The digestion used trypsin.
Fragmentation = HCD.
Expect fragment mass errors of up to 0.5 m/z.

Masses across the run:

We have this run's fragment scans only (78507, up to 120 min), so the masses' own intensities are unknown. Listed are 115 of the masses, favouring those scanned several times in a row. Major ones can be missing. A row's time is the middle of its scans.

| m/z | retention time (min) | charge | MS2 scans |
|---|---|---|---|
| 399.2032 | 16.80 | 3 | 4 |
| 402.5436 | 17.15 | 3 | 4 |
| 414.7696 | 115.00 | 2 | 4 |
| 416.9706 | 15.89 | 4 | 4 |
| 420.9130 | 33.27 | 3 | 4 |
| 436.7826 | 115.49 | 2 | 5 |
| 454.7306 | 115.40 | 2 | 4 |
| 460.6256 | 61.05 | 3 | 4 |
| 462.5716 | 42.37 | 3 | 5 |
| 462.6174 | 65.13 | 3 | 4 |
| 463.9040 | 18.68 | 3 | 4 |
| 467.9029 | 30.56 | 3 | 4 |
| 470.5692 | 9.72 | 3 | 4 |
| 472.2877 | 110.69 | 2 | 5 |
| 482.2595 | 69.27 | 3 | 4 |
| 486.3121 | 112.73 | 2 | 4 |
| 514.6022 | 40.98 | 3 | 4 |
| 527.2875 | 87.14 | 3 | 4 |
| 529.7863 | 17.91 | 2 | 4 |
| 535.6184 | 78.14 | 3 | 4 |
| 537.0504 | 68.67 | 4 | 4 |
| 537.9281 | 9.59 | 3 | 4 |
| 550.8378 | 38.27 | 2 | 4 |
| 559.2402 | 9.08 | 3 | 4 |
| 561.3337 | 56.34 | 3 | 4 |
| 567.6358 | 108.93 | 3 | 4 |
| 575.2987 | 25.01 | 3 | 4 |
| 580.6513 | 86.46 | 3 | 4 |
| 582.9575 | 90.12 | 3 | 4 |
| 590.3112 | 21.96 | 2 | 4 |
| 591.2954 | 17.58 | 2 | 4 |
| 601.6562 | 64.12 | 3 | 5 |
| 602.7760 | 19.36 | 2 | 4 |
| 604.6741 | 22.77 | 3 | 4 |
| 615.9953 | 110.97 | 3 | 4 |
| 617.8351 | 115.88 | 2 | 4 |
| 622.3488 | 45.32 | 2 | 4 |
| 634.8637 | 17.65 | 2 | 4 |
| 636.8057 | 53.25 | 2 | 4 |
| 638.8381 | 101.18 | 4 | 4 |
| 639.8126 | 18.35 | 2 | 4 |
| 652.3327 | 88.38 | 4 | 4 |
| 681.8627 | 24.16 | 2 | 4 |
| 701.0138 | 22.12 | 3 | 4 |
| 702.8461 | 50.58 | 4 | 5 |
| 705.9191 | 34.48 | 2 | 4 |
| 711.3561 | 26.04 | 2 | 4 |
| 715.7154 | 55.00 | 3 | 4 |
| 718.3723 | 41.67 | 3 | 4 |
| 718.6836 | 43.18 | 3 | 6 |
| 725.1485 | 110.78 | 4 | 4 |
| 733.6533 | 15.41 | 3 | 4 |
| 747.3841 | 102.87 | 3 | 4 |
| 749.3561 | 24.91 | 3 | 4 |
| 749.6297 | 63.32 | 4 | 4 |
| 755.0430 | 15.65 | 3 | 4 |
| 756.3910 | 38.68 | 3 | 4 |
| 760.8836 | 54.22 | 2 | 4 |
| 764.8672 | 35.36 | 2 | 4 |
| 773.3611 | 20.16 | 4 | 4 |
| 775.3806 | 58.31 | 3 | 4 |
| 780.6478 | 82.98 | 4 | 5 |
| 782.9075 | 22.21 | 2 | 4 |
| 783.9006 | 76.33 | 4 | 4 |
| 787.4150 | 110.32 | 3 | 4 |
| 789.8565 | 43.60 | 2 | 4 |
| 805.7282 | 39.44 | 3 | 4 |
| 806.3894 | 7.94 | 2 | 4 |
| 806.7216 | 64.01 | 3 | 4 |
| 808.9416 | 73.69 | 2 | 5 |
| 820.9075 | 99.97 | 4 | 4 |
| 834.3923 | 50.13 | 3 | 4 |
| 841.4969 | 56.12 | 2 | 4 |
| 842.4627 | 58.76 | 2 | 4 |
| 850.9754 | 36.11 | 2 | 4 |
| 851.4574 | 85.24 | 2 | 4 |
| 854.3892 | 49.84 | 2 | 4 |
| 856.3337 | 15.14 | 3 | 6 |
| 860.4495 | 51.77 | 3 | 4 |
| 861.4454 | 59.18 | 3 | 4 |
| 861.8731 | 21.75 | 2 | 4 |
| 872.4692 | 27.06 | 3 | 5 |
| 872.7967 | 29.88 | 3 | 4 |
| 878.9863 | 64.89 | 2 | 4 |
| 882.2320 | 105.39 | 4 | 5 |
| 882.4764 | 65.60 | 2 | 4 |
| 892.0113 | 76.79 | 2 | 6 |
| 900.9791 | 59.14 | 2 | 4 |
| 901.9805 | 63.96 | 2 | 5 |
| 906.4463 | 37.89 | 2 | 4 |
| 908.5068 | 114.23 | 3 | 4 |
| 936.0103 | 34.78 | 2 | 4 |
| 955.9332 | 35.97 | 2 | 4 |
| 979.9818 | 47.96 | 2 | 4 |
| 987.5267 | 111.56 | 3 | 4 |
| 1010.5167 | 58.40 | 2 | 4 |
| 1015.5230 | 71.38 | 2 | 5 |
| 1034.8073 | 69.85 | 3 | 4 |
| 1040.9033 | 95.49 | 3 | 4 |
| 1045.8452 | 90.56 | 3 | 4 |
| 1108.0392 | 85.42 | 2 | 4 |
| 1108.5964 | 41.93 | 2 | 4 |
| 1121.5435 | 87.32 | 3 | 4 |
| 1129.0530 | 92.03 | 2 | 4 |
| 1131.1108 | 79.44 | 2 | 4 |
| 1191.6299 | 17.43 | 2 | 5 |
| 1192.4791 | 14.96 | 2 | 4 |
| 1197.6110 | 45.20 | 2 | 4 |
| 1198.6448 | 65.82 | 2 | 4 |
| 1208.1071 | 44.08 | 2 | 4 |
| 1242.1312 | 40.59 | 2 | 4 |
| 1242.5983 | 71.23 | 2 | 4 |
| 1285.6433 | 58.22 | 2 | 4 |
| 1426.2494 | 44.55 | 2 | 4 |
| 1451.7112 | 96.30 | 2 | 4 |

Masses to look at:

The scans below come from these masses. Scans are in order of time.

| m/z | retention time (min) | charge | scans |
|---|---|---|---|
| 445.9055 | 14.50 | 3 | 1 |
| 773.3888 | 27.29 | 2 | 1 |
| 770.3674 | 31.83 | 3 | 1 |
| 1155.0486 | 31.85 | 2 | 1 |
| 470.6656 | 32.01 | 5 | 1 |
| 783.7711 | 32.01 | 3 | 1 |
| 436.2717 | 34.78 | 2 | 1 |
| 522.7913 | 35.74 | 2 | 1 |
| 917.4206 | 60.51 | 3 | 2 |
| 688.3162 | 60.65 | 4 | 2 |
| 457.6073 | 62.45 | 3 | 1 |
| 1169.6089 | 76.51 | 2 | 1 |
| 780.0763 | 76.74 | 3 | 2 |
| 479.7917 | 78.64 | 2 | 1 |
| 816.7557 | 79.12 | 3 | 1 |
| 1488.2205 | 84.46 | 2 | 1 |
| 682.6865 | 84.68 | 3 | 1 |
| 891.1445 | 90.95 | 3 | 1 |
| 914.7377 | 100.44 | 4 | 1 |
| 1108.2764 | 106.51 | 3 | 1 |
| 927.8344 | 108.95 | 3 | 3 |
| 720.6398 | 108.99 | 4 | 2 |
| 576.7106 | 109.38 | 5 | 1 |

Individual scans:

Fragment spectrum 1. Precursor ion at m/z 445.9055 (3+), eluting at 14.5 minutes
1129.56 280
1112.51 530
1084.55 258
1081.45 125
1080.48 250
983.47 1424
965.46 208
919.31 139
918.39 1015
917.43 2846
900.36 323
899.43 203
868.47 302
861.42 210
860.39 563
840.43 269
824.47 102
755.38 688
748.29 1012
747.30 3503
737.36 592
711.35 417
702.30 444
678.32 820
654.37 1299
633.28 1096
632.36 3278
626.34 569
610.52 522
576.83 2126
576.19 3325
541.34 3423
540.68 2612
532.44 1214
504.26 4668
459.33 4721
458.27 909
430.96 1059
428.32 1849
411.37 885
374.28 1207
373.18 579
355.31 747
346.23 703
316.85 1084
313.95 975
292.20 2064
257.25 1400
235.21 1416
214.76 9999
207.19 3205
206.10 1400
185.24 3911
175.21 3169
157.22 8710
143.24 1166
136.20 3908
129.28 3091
Marked peaks: {"y1": 175.21, "y3": 346.23, "y5": 504.26, "y6": 632.36, "y6^2+": 316.85, "y7": 747.30, "y7^2+": 374.28, "y8": 860.39, "y8^2+": 430.96, "y9": 917.43, "y9^2+": 459.33, "y10": 1080.48, "y10^2+": 540.68, "y11^2+": 576.19, "b2": 185.24, "y9-18": 899.43, "b5-18": 458.27, "a2 or y1-18": 157.22, "Y immonium": 136.20, "y6 M+1": 633.28, "y7 M+1": 748.29, "y8 M+1": 861.42, "y9 M+1": 918.39, "y10 M+1": 1081.45}
Hits:
  ALAYGLDKGTGNR	confident, 99%

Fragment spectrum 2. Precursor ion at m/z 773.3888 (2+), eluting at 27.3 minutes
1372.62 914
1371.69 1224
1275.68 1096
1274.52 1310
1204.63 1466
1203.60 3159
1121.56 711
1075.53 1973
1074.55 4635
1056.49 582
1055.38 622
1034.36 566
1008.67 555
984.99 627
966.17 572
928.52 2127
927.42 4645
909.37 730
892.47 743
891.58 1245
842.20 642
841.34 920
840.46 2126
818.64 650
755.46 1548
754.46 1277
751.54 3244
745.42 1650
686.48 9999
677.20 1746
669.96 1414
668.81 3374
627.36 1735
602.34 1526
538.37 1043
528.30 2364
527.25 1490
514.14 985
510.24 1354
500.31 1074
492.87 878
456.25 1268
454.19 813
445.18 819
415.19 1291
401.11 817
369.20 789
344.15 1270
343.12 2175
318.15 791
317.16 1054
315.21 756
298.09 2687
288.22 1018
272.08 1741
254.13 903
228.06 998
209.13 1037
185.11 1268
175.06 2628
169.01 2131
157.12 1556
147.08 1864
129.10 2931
Marked peaks: {"y2": 288.22, "y4": 538.37, "y7": 840.46, "y8": 927.42, "y9": 1074.55, "y10": 1203.60, "y10^2+": 602.34, "y11": 1274.52, "y12": 1371.69, "b3": 272.08, "b4": 343.12, "y8-18": 909.37, "b3-18": 254.13, "b5-18": 454.19, "a2": 147.08, "a4": 315.21, "y1-18 or b2-18": 157.12, "b2 or y1": 175.06, "y12^2+ or b13^2+": 686.48, "y7 M+1": 841.34, "y8 M+1": 928.52, "y9 M+1": 1075.53, "y10 M+1": 1204.63, "y11 M+1": 1275.68, "y12 M+1": 1372.62}
Hits:
  SSPAEFSSSQHLLR	confident, 99%

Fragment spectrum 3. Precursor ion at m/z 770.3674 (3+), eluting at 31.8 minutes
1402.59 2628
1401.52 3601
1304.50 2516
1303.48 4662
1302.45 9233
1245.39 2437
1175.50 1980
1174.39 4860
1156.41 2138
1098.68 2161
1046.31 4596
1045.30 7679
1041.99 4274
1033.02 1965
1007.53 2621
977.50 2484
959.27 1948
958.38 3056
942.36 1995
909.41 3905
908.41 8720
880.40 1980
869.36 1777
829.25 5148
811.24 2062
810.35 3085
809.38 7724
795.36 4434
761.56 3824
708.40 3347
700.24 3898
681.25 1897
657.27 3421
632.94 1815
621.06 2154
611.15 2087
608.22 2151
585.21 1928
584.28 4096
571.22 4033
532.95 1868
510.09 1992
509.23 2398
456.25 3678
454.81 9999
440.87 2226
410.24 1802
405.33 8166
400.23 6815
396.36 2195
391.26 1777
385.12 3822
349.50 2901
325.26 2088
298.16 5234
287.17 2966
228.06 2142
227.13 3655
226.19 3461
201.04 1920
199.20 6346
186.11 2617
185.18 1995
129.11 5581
Marked peaks: {"y3": 298.16, "y4": 385.12, "y5": 456.25, "y6": 571.22, "y7": 700.24, "y8": 829.25, "y9": 958.38, "y10": 1045.30, "y11": 1174.39, "y12": 1245.39, "y13": 1302.45, "y14": 1401.52, "b3": 287.17, "b4": 400.23, "b4^2+": 201.04, "b6": 584.28, "b7": 681.25, "b8": 809.38, "b8^2+": 405.33, "b9": 908.41, "b9^2+": 454.81, "b10": 1007.53, "b11^2+": 532.95, "b13^2+": 632.94, "y11-18": 1156.41, "b6 M+1": 585.21, "b8 M+1": 810.35, "b9 M+1": 909.41, "y9 M+1": 959.27, "y10 M+1": 1046.31, "y11 M+1": 1175.50, "y13 M+1": 1303.48, "y14 M+1": 1402.59}
Hits:
  TGKLPSPQVVGAESEEEDASHAA	confident, 99%

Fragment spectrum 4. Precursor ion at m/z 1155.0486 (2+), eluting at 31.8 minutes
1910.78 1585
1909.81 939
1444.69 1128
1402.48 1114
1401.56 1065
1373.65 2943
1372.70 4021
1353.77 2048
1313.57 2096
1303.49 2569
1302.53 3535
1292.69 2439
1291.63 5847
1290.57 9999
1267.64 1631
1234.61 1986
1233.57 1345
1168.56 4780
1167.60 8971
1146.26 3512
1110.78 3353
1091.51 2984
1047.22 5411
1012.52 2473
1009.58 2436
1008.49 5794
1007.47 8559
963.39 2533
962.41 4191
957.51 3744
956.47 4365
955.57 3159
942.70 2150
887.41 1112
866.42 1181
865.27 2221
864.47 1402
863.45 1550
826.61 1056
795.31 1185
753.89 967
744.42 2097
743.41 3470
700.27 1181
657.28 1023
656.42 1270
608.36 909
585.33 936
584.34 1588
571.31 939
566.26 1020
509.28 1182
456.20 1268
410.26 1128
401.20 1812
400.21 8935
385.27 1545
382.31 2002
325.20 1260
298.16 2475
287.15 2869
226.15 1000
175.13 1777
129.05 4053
The same neutral mass as scan 3, in a different charge state and at about the same time. Recurring here: scan 3's b10, y3, y4, y5, y6, y7, y13 and y14.
Marked peaks: {"y3": 298.16, "y4": 385.27, "y5": 456.20, "y6": 571.31, "y7": 700.27, "y13": 1302.53, "y14": 1401.56, "y17^2+": 863.45, "y19": 1909.81, "y19^2+": 955.57, "b3": 287.15, "b4": 400.21, "b6": 584.34, "b10": 1007.47, "b22^2+": 1110.78, "b4-18": 382.31, "b6-18": 566.26, "p-18^2+": 1146.26, "b4 M+1": 401.20, "b10 M+1": 1008.49, "y13 M+1": 1303.49, "y14 M+1": 1402.48}
Hits:
  TGKLPSPQVVGAESEEEDASHAA	confident, 99%

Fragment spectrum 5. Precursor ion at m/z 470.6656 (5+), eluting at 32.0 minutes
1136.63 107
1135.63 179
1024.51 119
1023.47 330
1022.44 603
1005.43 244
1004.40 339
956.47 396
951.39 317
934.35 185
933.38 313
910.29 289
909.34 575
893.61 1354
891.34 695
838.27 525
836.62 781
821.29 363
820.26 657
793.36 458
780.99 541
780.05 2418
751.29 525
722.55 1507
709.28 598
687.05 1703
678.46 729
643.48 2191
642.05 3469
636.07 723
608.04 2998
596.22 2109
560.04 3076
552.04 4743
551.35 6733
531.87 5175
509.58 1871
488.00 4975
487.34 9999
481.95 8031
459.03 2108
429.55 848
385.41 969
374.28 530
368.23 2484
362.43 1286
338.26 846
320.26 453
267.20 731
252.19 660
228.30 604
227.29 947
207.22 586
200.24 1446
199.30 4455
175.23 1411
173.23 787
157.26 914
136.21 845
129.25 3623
Marked peaks: {"y1": 175.23, "y9^2+": 459.03, "y10^2+": 487.34, "y11^2+": 551.35, "y11^3+": 368.23, "y12^2+": 608.04, "y13^2+": 643.48, "y13^3+": 429.55, "y14^2+": 687.05, "y15^2+": 722.55, "y15^3+": 481.95, "y16^2+": 780.05, "y17^2+": 836.62, "y18^2+": 893.61, "y18^3+": 596.22, "y19^3+": 642.05, "b2": 227.29, "b11": 1135.63, "y10-17": 956.47, "a2": 199.30, "b11 M+1": 1136.63}
Hits:
  LLAEHNLDASAIKGTGVGGRLTR	confident, 99%

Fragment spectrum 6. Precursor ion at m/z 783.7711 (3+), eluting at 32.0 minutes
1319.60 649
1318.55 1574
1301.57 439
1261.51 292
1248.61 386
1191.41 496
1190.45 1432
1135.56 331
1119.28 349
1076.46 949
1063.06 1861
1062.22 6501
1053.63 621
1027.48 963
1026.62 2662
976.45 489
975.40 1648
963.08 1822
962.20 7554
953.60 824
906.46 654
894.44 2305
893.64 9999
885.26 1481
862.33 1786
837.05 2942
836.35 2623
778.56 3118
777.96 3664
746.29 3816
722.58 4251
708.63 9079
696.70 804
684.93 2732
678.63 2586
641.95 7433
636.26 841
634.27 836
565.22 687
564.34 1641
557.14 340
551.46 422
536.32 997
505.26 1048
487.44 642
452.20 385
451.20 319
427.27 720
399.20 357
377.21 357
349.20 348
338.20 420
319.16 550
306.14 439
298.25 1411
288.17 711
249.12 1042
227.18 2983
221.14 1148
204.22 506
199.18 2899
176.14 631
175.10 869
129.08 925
Same neutral mass as scan 5, at another charge and at about the same time. The peaks in common include that scan's b11, y1, y10^2+, y11^2+, y15^2+, y17^2+, y18^2+ and y19^3+.
Marked peaks: {"y1": 175.10, "y10^2+": 487.44, "y11^2+": 551.46, "y15^2+": 722.58, "y17^2+": 836.35, "y18^2+": 893.64, "y19^2+": 962.20, "y19^3+": 641.95, "y20^2+": 1026.62, "y20^3+": 684.93, "y21^2+": 1062.22, "y22^3+": 746.29, "b2": 227.18, "b3": 298.25, "b4": 427.27, "b5": 564.34, "b8": 906.46, "b11": 1135.56, "b12": 1248.61, "a2": 199.18, "a5": 536.32, "y21^3+ or b14-18^2+": 708.63, "p-18^3+": 777.96, "b5 M+1": 565.22}
Hits:
  LLAEHNLDASAIKGTGVGGRLTR	probable, 90%

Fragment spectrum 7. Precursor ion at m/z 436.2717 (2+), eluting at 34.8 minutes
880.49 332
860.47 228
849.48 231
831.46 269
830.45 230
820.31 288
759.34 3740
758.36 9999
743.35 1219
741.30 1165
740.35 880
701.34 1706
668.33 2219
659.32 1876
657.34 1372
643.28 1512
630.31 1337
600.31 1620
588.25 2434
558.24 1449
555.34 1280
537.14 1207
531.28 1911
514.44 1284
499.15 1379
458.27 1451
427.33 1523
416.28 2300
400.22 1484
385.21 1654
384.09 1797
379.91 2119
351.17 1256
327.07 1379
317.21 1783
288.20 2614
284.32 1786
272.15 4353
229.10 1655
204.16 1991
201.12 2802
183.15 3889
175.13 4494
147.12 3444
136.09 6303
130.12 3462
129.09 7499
Marked peaks: {"y1": 175.13, "y7": 758.36, "y7^2+": 379.91, "b2": 201.12, "b4": 400.22, "b2-18": 183.15, "y2 or b3": 272.15, "b6 or y5": 600.31, "p-18^2+": 427.33, "y7 M+1": 759.34}
Hits:
  ISAKVTPR	likely, 65%
  ISALLQAR	unlikely, 25%
  KIVDQIR	unlikely, 5%

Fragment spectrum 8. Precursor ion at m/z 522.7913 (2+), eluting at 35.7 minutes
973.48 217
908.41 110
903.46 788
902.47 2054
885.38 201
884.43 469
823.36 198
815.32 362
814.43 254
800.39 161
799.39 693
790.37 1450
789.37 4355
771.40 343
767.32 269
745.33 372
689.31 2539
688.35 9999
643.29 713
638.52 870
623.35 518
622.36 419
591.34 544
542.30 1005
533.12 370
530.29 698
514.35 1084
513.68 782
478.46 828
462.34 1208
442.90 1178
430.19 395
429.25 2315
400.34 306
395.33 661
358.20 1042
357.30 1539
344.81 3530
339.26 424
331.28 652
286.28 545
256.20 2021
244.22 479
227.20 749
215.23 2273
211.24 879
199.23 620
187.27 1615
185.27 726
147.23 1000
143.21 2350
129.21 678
Marked peaks: {"y1": 147.23, "y3": 331.28, "y4": 462.34, "y5": 591.34, "y6": 688.35, "y6^2+": 344.81, "y7": 789.37, "y7^2+": 395.33, "y8": 902.47, "y9": 973.48, "b2": 143.21, "b3": 256.20, "b4": 357.30, "y1-18": 129.21, "y7-18": 771.40, "y8-18": 884.43, "y8-18^2+": 442.90, "y9-18^2+": 478.46, "b4-18": 339.26, "b8-18": 767.32, "y6 M+1": 689.31, "y7 M+1": 790.37, "y8-18 M+1": 885.38, "y8 M+1": 903.46}
Hits:
  AALTPEMAIK	confident, 99%

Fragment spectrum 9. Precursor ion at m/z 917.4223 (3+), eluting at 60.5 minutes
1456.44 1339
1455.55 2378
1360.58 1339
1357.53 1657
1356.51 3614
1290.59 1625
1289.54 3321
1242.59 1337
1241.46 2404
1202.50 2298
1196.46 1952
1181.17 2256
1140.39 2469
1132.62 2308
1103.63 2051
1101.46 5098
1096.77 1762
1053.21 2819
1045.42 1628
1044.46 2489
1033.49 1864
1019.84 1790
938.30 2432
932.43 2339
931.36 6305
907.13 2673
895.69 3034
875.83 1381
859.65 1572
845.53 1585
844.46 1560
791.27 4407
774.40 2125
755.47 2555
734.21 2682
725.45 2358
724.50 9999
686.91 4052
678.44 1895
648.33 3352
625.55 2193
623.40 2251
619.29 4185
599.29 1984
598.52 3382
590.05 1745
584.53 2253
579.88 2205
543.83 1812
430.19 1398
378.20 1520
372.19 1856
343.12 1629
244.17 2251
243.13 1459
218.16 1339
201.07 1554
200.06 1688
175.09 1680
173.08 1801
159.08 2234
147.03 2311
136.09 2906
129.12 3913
Marked peaks: {"y1": 175.09, "y5": 619.29, "y6": 734.21, "y7": 791.27, "y8": 938.30, "y10": 1140.39, "y11": 1241.46, "y12": 1356.51, "y13": 1455.55, "b3": 343.12, "b10": 1033.49, "b11": 1196.46, "b12^2+": 648.33, "b14^2+": 755.47, "b17^2+": 907.13, "a1": 129.12, "a2": 200.06, "b21-18^2+ or b21-17^2+": 1101.46, "Y immonium": 136.09, "W immonium": 159.08, "y11 M+1": 1242.59, "y12 M+1": 1357.53, "y13 M+1": 1456.44}
Hits:
  RADKEGAASFYVVDTSDFGN[+0.9840]SGNWR	confident, 98%

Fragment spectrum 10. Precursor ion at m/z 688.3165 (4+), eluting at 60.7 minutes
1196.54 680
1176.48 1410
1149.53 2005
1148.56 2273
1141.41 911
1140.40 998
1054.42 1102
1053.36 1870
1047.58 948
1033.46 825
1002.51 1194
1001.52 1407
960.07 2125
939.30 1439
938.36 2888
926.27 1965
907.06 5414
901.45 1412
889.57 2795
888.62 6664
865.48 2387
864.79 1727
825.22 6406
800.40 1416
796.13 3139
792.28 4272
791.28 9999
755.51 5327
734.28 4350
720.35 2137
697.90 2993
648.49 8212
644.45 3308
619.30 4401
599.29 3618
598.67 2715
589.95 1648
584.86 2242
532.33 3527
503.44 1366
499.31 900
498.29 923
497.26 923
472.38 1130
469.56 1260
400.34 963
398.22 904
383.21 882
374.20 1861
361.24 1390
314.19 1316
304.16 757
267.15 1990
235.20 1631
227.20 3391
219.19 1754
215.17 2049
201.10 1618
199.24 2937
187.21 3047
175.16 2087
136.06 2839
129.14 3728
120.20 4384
The same neutral mass as scan 9, in a different charge state and at about the same time. Recurring here: that scan's b14^2+, b17^2+, y1, y5, y6, y7, y8 and y10.
Marked peaks: {"y1": 175.16, "y2": 361.24, "y4": 532.33, "y5": 619.30, "y6": 734.28, "y7": 791.28, "y8": 938.36, "y9": 1053.36, "y10": 1140.40, "y19^2+": 1047.58, "y24^3+": 865.48, "b8^2+": 400.34, "b10": 1033.46, "b11": 1196.54, "b11^2+": 598.67, "b12^2+": 648.49, "b13^2+": 697.90, "b14^2+": 755.51, "b17^2+": 907.06, "a1": 129.14, "F immonium": 120.20, "Y immonium": 136.06, "y7 M+1": 792.28, "y8 M+1": 939.30, "y9 M+1": 1054.42, "y10 M+1": 1141.41}
Hits:
  RADKEGAASFYVVDTSDFGN[+0.9840]SGNWR	confident, 98%

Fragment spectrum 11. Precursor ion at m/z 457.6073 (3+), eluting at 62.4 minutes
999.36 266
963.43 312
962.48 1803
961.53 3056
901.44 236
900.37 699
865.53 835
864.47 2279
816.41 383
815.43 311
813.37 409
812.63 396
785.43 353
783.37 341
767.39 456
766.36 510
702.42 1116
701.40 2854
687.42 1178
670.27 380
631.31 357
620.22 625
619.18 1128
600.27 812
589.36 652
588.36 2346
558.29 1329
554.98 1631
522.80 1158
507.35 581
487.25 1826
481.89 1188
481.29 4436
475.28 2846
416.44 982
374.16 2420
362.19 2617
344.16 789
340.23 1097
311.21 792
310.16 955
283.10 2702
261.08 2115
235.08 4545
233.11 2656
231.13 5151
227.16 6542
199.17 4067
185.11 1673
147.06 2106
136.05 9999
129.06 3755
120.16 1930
Marked peaks: {"y1": 147.06, "y3": 362.19, "y4": 475.28, "y5": 588.36, "y6": 701.40, "y7": 864.47, "y8": 961.53, "y8^2+": 481.29, "y9^2+": 554.98, "b4": 507.35, "b5": 670.27, "b6": 783.37, "y1-18": 129.06, "y3-18": 344.16, "a2": 235.08, "F immonium": 120.16, "Y immonium": 136.05, "y5 M+1": 589.36, "y6 M+1": 702.42, "y7 M+1": 865.53, "y8 M+1": 962.48}
Hits:
  VYFPYLLISKK	confident, 99%

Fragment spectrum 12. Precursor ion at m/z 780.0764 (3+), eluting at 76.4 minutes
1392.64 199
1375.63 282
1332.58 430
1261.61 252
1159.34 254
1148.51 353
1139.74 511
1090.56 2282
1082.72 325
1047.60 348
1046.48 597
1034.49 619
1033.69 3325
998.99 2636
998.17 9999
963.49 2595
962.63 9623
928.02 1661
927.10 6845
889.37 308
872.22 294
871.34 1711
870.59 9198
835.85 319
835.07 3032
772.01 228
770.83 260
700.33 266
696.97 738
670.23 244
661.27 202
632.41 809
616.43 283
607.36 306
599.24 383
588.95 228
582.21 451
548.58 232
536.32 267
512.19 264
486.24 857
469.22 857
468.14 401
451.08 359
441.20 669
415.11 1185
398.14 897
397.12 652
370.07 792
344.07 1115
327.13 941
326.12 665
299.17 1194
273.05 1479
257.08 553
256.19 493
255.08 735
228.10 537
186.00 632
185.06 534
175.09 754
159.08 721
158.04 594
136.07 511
Marked peaks: {"y1": 175.09, "y5": 616.43, "y10^2+": 588.95, "y11^2+": 632.41, "y12": 1392.64, "y12^2+": 696.97, "y14^2+": 835.07, "y15^2+": 870.59, "y16^2+": 927.10, "y17^2+": 962.63, "y18^2+": 998.17, "y19^2+": 1033.69, "y20^2+": 1090.56, "b2": 159.08, "b3": 273.05, "b4": 344.07, "b5": 415.11, "b6": 486.24, "b7": 599.24, "b8": 670.23, "b14": 1332.58, "b21^2+": 1082.72, "y1-17": 158.04, "y9-17": 1046.48, "y12-17": 1375.63, "b3-18": 255.08, "b4-18": 326.12, "b4-17": 327.13, "b5-18": 397.12, "b5-17": 398.14, "b6-18": 468.14, "b6-17": 469.22, "Y immonium": 136.07, "y9-17 M+1": 1047.60}
Hits:
  ASNAAAIALYESLGFNEATIRR	confident, 99%

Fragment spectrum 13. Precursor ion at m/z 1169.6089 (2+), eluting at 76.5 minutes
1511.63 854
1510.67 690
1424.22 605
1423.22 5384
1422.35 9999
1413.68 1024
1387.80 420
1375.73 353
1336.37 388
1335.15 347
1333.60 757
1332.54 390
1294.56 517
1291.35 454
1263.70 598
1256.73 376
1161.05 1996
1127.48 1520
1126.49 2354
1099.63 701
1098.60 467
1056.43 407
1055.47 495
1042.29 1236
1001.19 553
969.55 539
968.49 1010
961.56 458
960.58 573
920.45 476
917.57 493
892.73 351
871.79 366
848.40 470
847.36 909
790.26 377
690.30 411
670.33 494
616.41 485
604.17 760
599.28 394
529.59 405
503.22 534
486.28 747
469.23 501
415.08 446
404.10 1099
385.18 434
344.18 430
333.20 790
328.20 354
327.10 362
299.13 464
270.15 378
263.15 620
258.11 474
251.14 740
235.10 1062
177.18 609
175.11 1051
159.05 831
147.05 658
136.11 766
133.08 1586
Same neutral mass as scan 12, in a different charge state and at about the same time. Shared peaks include that scan's b2, b4, b5, b6, b8, b14, y1 and y5.
Marked peaks: {"y1": 175.11, "y5": 616.41, "y11": 1263.70, "b2": 159.05, "b4": 344.18, "b5": 415.08, "b6": 486.28, "b8": 670.33, "b14": 1332.54, "y12-17": 1375.73, "b4-17": 327.10, "b6-17": 469.23, "Y immonium": 136.11}
Hits:
  ASNAAAIALYESLGFNEATIRR	probable, 90%

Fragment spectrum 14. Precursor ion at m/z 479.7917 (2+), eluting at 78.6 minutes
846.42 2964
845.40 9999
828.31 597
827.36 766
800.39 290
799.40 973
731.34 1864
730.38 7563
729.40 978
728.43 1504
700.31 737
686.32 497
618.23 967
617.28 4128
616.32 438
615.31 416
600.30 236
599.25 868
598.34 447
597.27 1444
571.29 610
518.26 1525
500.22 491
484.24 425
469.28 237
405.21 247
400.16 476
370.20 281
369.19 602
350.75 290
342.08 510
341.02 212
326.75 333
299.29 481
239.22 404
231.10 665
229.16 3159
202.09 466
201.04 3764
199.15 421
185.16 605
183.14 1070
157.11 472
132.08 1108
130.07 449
Marked peaks: {"y1": 132.08, "y2": 231.10, "y4": 518.26, "y5": 617.28, "y6": 730.38, "y7": 845.40, "b2": 229.16, "b3": 342.08, "b5": 597.27, "b6": 728.43, "y4-18": 500.22, "y5-18": 599.25, "a2": 201.04, "a6": 700.31, "a7": 799.40, "b5 M+1": 598.34, "y5 M+1": 618.23, "y6 M+1": 731.34, "y7 M+1": 846.42}
Hits:
  IDIVRMVL	confident, 99%

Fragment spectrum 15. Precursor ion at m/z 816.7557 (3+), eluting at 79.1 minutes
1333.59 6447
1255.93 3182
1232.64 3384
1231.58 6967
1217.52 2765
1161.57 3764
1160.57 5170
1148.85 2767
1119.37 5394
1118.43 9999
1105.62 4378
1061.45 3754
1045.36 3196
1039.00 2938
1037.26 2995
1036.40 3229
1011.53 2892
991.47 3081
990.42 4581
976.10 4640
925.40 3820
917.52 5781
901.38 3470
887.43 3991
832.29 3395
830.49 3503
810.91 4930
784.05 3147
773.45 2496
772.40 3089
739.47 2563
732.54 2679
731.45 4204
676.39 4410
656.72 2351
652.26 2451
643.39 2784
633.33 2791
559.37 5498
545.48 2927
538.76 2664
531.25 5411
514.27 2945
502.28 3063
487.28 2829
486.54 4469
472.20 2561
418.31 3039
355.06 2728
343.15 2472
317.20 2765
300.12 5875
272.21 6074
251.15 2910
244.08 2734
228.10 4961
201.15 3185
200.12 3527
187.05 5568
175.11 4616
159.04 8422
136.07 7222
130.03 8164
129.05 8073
Marked peaks: {"y3": 317.20, "y4": 418.31, "y7": 731.45, "y8": 830.49, "y9": 917.52, "y11": 1160.57, "y12": 1231.58, "b2": 272.21, "b4": 502.28, "b7": 832.29, "b9": 990.42, "b10": 1061.45, "b11": 1118.43, "b12": 1217.52, "y5-17": 514.27, "a2": 244.08, "a3": 343.15, "a1 or y1-18": 129.05, "p-18^3+": 810.91, "W immonium": 159.04, "b9 M+1": 991.47, "b11 M+1": 1119.37, "y11 M+1": 1161.57, "y12 M+1": 1232.64}
Hits:
  RDVMGSWSAAGVADQSVTVLTGIK	confident, 99%

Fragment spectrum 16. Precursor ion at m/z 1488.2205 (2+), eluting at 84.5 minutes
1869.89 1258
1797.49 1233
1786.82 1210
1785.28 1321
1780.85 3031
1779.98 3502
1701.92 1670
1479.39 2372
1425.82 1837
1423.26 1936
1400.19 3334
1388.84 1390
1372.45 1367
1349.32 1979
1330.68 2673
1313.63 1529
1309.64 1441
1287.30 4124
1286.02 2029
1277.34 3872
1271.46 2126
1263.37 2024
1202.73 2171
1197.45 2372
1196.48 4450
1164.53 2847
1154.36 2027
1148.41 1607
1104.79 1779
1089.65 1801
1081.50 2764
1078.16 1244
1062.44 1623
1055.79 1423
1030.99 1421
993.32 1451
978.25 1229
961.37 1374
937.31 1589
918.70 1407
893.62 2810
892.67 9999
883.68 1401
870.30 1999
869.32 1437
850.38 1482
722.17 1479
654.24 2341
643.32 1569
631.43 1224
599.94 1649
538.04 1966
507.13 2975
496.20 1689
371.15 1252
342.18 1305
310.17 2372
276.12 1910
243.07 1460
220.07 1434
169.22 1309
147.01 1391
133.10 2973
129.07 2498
Marked peaks: {"y1": 147.01, "y2": 310.17, "y7": 850.38, "y9": 1062.44, "y15": 1779.98, "y23^2+": 1349.32, "b4": 507.13, "b5": 654.24, "b7": 869.32, "b9": 1081.50, "b10": 1196.48, "b22^2+": 1277.34, "y1-18": 129.07, "p-18^2+": 1479.39, "b10 M+1": 1197.45, "y15 M+1": 1780.85}
Hits:
  YDLDFKSPDDPSRYITPDQLADLYK	confident, 99%

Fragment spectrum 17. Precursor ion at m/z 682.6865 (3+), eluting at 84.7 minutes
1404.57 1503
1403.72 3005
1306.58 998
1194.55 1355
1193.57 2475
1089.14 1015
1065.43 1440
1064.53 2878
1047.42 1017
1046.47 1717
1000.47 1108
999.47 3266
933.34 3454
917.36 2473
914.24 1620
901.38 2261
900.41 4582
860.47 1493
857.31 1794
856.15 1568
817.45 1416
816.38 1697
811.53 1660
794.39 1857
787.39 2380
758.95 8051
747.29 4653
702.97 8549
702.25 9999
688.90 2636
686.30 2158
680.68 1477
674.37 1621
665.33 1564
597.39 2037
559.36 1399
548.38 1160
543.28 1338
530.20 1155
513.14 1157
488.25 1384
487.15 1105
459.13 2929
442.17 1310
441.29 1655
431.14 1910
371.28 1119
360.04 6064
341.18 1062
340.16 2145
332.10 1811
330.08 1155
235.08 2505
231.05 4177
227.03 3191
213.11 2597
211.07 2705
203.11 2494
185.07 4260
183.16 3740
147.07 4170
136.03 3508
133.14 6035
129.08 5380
Marked peaks: {"y1": 147.07, "y4": 488.25, "y5": 559.36, "y8": 816.38, "y9": 917.36, "y10": 1064.53, "y11": 1193.57, "y11^2+": 597.39, "y12": 1306.58, "y13": 1403.72, "y13^2+": 702.25, "y14^2+": 758.95, "y15^2+": 794.39, "b3": 360.04, "b4": 459.13, "b5": 530.20, "y1-18": 129.08, "b2-18": 227.03, "a3": 332.10, "a4": 431.14, "y10 M+1": 1065.43, "y11 M+1": 1194.55, "y13 M+1": 1404.57}
Hits:
  [+42.0106]-SDDVALPLEFTDAAANKVK	confident, 99%

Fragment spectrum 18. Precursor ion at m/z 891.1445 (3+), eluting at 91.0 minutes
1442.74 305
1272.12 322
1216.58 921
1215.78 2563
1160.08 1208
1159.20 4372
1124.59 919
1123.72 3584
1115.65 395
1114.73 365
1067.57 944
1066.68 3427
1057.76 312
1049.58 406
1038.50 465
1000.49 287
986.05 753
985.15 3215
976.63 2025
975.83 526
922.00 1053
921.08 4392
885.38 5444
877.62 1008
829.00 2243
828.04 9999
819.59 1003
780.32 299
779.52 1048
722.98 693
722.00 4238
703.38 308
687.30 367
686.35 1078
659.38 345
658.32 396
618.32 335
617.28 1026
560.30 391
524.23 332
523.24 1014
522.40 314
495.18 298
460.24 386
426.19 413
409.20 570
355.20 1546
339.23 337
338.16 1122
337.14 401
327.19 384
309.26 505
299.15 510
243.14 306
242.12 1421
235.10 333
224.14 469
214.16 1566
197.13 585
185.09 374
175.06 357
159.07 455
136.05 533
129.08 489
Marked peaks: {"y1": 175.06, "y5": 617.28, "y5^2+": 309.26, "y13": 1442.74, "y13^2+": 722.00, "y14^2+": 779.52, "y15^2+": 828.04, "y16^2+": 877.62, "y18^2+": 985.15, "y19^2+": 1066.68, "y20^2+": 1123.72, "y21^2+": 1159.20, "y23^2+": 1272.12, "b2": 242.12, "b3": 355.20, "b4": 426.19, "b6": 703.38, "b2-18": 224.14, "b3-18": 337.14, "b3-17": 338.16, "b4-17": 409.20, "b5-18": 522.40, "b5-17": 523.24, "b6-17": 686.35, "b9-17": 1000.49, "a2": 214.16, "a3": 327.19, "y17^2+ or b17^2+": 921.08, "y11 or y22^2+": 1215.78, "p-18^3+": 885.38, "Y immonium": 136.05, "b5-17 M+1": 524.23, "y5 M+1": 618.32, "b6-17 M+1": 687.30}
Hits:
  QLLANYQSVPN[+0.9840]NLISAIVDANRTR	probable, 90%

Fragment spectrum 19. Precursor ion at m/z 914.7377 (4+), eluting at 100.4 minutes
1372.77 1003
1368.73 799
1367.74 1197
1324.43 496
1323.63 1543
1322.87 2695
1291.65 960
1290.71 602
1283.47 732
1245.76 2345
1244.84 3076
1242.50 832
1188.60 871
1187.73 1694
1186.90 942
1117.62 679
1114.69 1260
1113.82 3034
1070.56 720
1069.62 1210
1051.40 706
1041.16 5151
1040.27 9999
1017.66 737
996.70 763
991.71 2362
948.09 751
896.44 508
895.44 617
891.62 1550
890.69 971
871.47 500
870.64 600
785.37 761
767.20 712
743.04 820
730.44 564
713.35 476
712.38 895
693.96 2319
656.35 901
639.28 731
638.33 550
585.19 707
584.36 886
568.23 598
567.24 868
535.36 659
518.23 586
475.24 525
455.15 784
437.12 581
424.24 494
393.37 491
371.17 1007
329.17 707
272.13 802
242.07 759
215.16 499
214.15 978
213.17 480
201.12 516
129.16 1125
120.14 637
Marked peaks: {"y4": 475.24, "y7": 730.44, "y13": 1367.74, "y17^2+": 890.69, "y18^2+": 948.09, "y19^2+": 991.71, "y20^2+": 1040.27, "y20^3+": 693.96, "y21^2+": 1113.82, "y21^3+": 743.04, "y22^2+": 1186.90, "y23^2+": 1244.84, "y25^2+": 1322.87, "b2": 242.07, "b3": 371.17, "b6": 656.35, "b7": 785.37, "b10": 1069.62, "b12": 1283.47, "y1-18": 129.16, "y2-17": 201.12, "y3-18": 329.17, "y7-18": 712.38, "b4-17": 455.15, "b5-18": 567.24, "b6-18": 638.33, "b6-17": 639.28, "b8-18": 895.44, "b24-18^2+": 1291.65, "a2": 214.15, "F immonium": 120.14, "b10 M+1": 1070.56, "y13 M+1": 1368.73}
Hits:
  QLETLAEQVGVDFFPSDVGQKPVDIVNAALKEAK	confident, 99%

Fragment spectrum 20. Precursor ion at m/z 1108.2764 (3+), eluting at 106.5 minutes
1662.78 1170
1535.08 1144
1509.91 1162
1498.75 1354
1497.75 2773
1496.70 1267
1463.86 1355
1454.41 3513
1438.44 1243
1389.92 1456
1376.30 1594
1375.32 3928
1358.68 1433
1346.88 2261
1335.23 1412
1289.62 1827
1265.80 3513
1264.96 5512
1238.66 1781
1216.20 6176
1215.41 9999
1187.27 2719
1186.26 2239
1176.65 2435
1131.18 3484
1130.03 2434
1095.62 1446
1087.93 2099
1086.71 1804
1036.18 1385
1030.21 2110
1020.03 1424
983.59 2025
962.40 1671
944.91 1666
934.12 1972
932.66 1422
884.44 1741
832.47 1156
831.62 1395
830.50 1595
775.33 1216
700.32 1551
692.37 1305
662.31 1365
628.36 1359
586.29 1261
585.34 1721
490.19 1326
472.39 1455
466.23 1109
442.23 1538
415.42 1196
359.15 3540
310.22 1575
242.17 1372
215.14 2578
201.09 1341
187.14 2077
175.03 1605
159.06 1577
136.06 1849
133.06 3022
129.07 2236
Marked peaks: none made
Hits: unknown

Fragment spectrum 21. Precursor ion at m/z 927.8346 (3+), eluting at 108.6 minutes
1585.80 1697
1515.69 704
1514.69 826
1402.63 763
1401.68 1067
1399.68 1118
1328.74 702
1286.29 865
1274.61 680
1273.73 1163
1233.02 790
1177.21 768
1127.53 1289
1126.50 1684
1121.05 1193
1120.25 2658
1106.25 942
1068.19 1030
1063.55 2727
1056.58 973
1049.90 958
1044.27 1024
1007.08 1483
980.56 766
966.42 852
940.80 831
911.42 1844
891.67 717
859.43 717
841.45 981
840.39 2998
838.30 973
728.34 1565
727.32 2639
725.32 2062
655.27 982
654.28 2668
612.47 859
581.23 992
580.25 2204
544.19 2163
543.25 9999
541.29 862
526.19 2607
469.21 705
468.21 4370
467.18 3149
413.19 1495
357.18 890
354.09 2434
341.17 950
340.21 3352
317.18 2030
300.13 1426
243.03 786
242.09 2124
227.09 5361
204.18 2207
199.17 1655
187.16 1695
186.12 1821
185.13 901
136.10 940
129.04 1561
Marked peaks: {"y2": 204.18, "y3": 317.18, "y5": 543.25, "b3": 354.09, "b4": 467.18, "b5": 580.25, "b6": 727.32, "b7": 840.39, "b8": 911.42, "b11": 1126.50, "b12": 1273.73, "b13": 1401.68, "b14": 1514.69, "b15": 1585.80, "b19^2+": 1007.08, "b20^2+": 1063.55, "b21^2+": 1120.25, "b23^2+": 1233.02, "y2-18": 186.12, "y3-17": 300.13, "y5-17": 526.19, "b9-18": 980.56, "y5 M+1": 544.19, "b5 M+1": 581.23, "b6 M+1": 728.34, "b7 M+1": 841.45, "b11 M+1": 1127.53, "b12 M+1": 1274.61, "b13 M+1": 1402.63, "b14 M+1": 1515.69}
Hits:
  TDHILFIASGAFQIAKPSDLIPELQG	confident, 99%

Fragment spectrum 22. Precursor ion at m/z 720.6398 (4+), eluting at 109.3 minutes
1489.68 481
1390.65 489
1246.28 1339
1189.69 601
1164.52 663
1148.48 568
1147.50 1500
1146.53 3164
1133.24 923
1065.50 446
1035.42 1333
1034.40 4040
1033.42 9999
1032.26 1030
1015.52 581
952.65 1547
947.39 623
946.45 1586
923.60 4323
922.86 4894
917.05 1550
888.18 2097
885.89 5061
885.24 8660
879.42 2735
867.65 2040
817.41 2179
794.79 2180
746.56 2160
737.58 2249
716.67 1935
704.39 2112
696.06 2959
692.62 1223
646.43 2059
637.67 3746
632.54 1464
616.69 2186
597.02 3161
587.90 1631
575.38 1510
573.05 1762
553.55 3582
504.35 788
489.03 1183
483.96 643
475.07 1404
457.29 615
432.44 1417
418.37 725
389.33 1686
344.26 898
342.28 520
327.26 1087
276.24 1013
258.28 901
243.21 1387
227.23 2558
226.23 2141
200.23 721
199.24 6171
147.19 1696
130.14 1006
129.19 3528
Marked peaks: {"y1": 147.19, "y2": 276.24, "y3": 389.33, "y4": 504.35, "y5": 575.38, "y6": 704.39, "y7": 817.41, "y8": 946.45, "y9": 1033.42, "y10": 1146.53, "y13": 1489.68, "y16^2+": 888.18, "y17^2+": 952.65, "y23^3+": 885.24, "y24^3+": 922.86, "b2": 227.23, "b3": 342.28, "b4": 457.29, "b7^2+": 432.44, "b8^2+": 489.03, "b9^2+": 553.55, "b10^2+": 597.02, "b11^2+": 646.43, "b12": 1390.65, "b12^2+": 696.06, "b13^2+": 746.56, "b15^2+": 867.65, "b16^3+": 616.69, "b18^2+": 1032.26, "b22^2+": 1246.28, "y1-18": 129.19, "y2-18": 258.28, "y9-18": 1015.52, "b13-18^2+": 737.58, "a2": 199.24, "a10": 1164.52, "y8 M+1": 947.39, "y9 M+1": 1034.40, "y10 M+1": 1147.50}
Hits:
  ILDDLRHLESVVTNKISEIEADLEK	confident, 99%

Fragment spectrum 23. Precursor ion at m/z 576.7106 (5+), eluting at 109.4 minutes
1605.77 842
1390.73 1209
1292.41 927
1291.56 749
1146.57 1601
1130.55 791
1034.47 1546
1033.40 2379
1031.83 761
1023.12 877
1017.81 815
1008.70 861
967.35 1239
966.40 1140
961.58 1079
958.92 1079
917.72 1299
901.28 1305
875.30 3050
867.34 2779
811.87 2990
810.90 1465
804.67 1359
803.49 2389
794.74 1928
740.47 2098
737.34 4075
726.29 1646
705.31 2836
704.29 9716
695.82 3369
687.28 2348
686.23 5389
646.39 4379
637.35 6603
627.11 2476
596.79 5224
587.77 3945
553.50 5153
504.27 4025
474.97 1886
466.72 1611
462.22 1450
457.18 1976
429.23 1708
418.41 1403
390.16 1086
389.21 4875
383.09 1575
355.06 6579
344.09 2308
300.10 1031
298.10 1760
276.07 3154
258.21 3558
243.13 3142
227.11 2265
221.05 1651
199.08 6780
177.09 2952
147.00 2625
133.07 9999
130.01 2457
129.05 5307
Same neutral mass as scan 22, in a different charge state and at about the same time. The peaks in common include that scan's b18^2+, y1, y2, y3, y4, y6, y9 and y10.
Marked peaks: {"y1": 147.00, "y2": 276.07, "y3": 389.21, "y4": 504.27, "y6": 704.29, "y9": 1033.40, "y10": 1146.57, "b2": 227.11, "b4": 457.18, "b9^2+": 553.50, "b10^2+": 596.79, "b11": 1291.56, "b11^2+": 646.39, "b12": 1390.73, "b12^2+": 695.82, "b14": 1605.77, "b14^2+": 803.49, "b15^2+": 867.34, "b17^2+": 967.35, "b18^2+": 1031.83, "y1-18": 129.05, "b13-18^2+": 737.34, "b18-18^2+": 1023.12, "a2": 199.08, "a4": 429.23, "b6 or b19^3+": 726.29, "y3 M+1": 390.16, "y6 M+1": 705.31, "y9 M+1": 1034.47}
Hits:
  ILDDLRHLESVVTNKISEIEADLEK	confident, 99%

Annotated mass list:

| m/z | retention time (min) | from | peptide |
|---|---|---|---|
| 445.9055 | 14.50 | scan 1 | ALAYGLDKGTGNR |
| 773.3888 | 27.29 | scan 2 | SSPAEFSSSQHLLR |
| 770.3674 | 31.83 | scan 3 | TGKLPSPQVVGAESEEEDASHAA |
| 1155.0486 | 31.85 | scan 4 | TGKLPSPQVVGAESEEEDASHAA |
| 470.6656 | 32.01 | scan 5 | LLAEHNLDASAIKGTGVGGRLTR |
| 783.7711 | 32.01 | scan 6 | LLAEHNLDASAIKGTGVGGRLTR |
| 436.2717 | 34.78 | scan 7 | ISAKVTPR (uncertain) |
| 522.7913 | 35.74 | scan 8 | AALTPEMAIK |
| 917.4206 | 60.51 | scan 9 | RADKEGAASFYVVDTSDFGN[+0.9840]SGNWR |
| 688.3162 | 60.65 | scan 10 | RADKEGAASFYVVDTSDFGN[+0.9840]SGNWR |
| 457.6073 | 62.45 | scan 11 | VYFPYLLISKK |
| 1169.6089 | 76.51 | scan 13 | ASNAAAIALYESLGFNEATIRR |
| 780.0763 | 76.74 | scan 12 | ASNAAAIALYESLGFNEATIRR |
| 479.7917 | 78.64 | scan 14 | IDIVRMVL |
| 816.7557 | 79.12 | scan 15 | RDVMGSWSAAGVADQSVTVLTGIK |
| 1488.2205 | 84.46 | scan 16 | YDLDFKSPDDPSRYITPDQLADLYK |
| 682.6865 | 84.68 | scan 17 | [+42.0106]-SDDVALPLEFTDAAANKVK |
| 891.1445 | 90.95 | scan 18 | QLLANYQSVPN[+0.9840]NLISAIVDANRTR |
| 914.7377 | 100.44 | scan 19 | QLETLAEQVGVDFFPSDVGQKPVDIVNAALKEAK |
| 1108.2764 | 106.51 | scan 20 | unassigned |
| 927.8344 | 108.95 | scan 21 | TDHILFIASGAFQIAKPSDLIPELQG |
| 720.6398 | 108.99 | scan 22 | ILDDLRHLESVVTNKISEIEADLEK |
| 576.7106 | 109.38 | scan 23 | ILDDLRHLESVVTNKISEIEADLEK |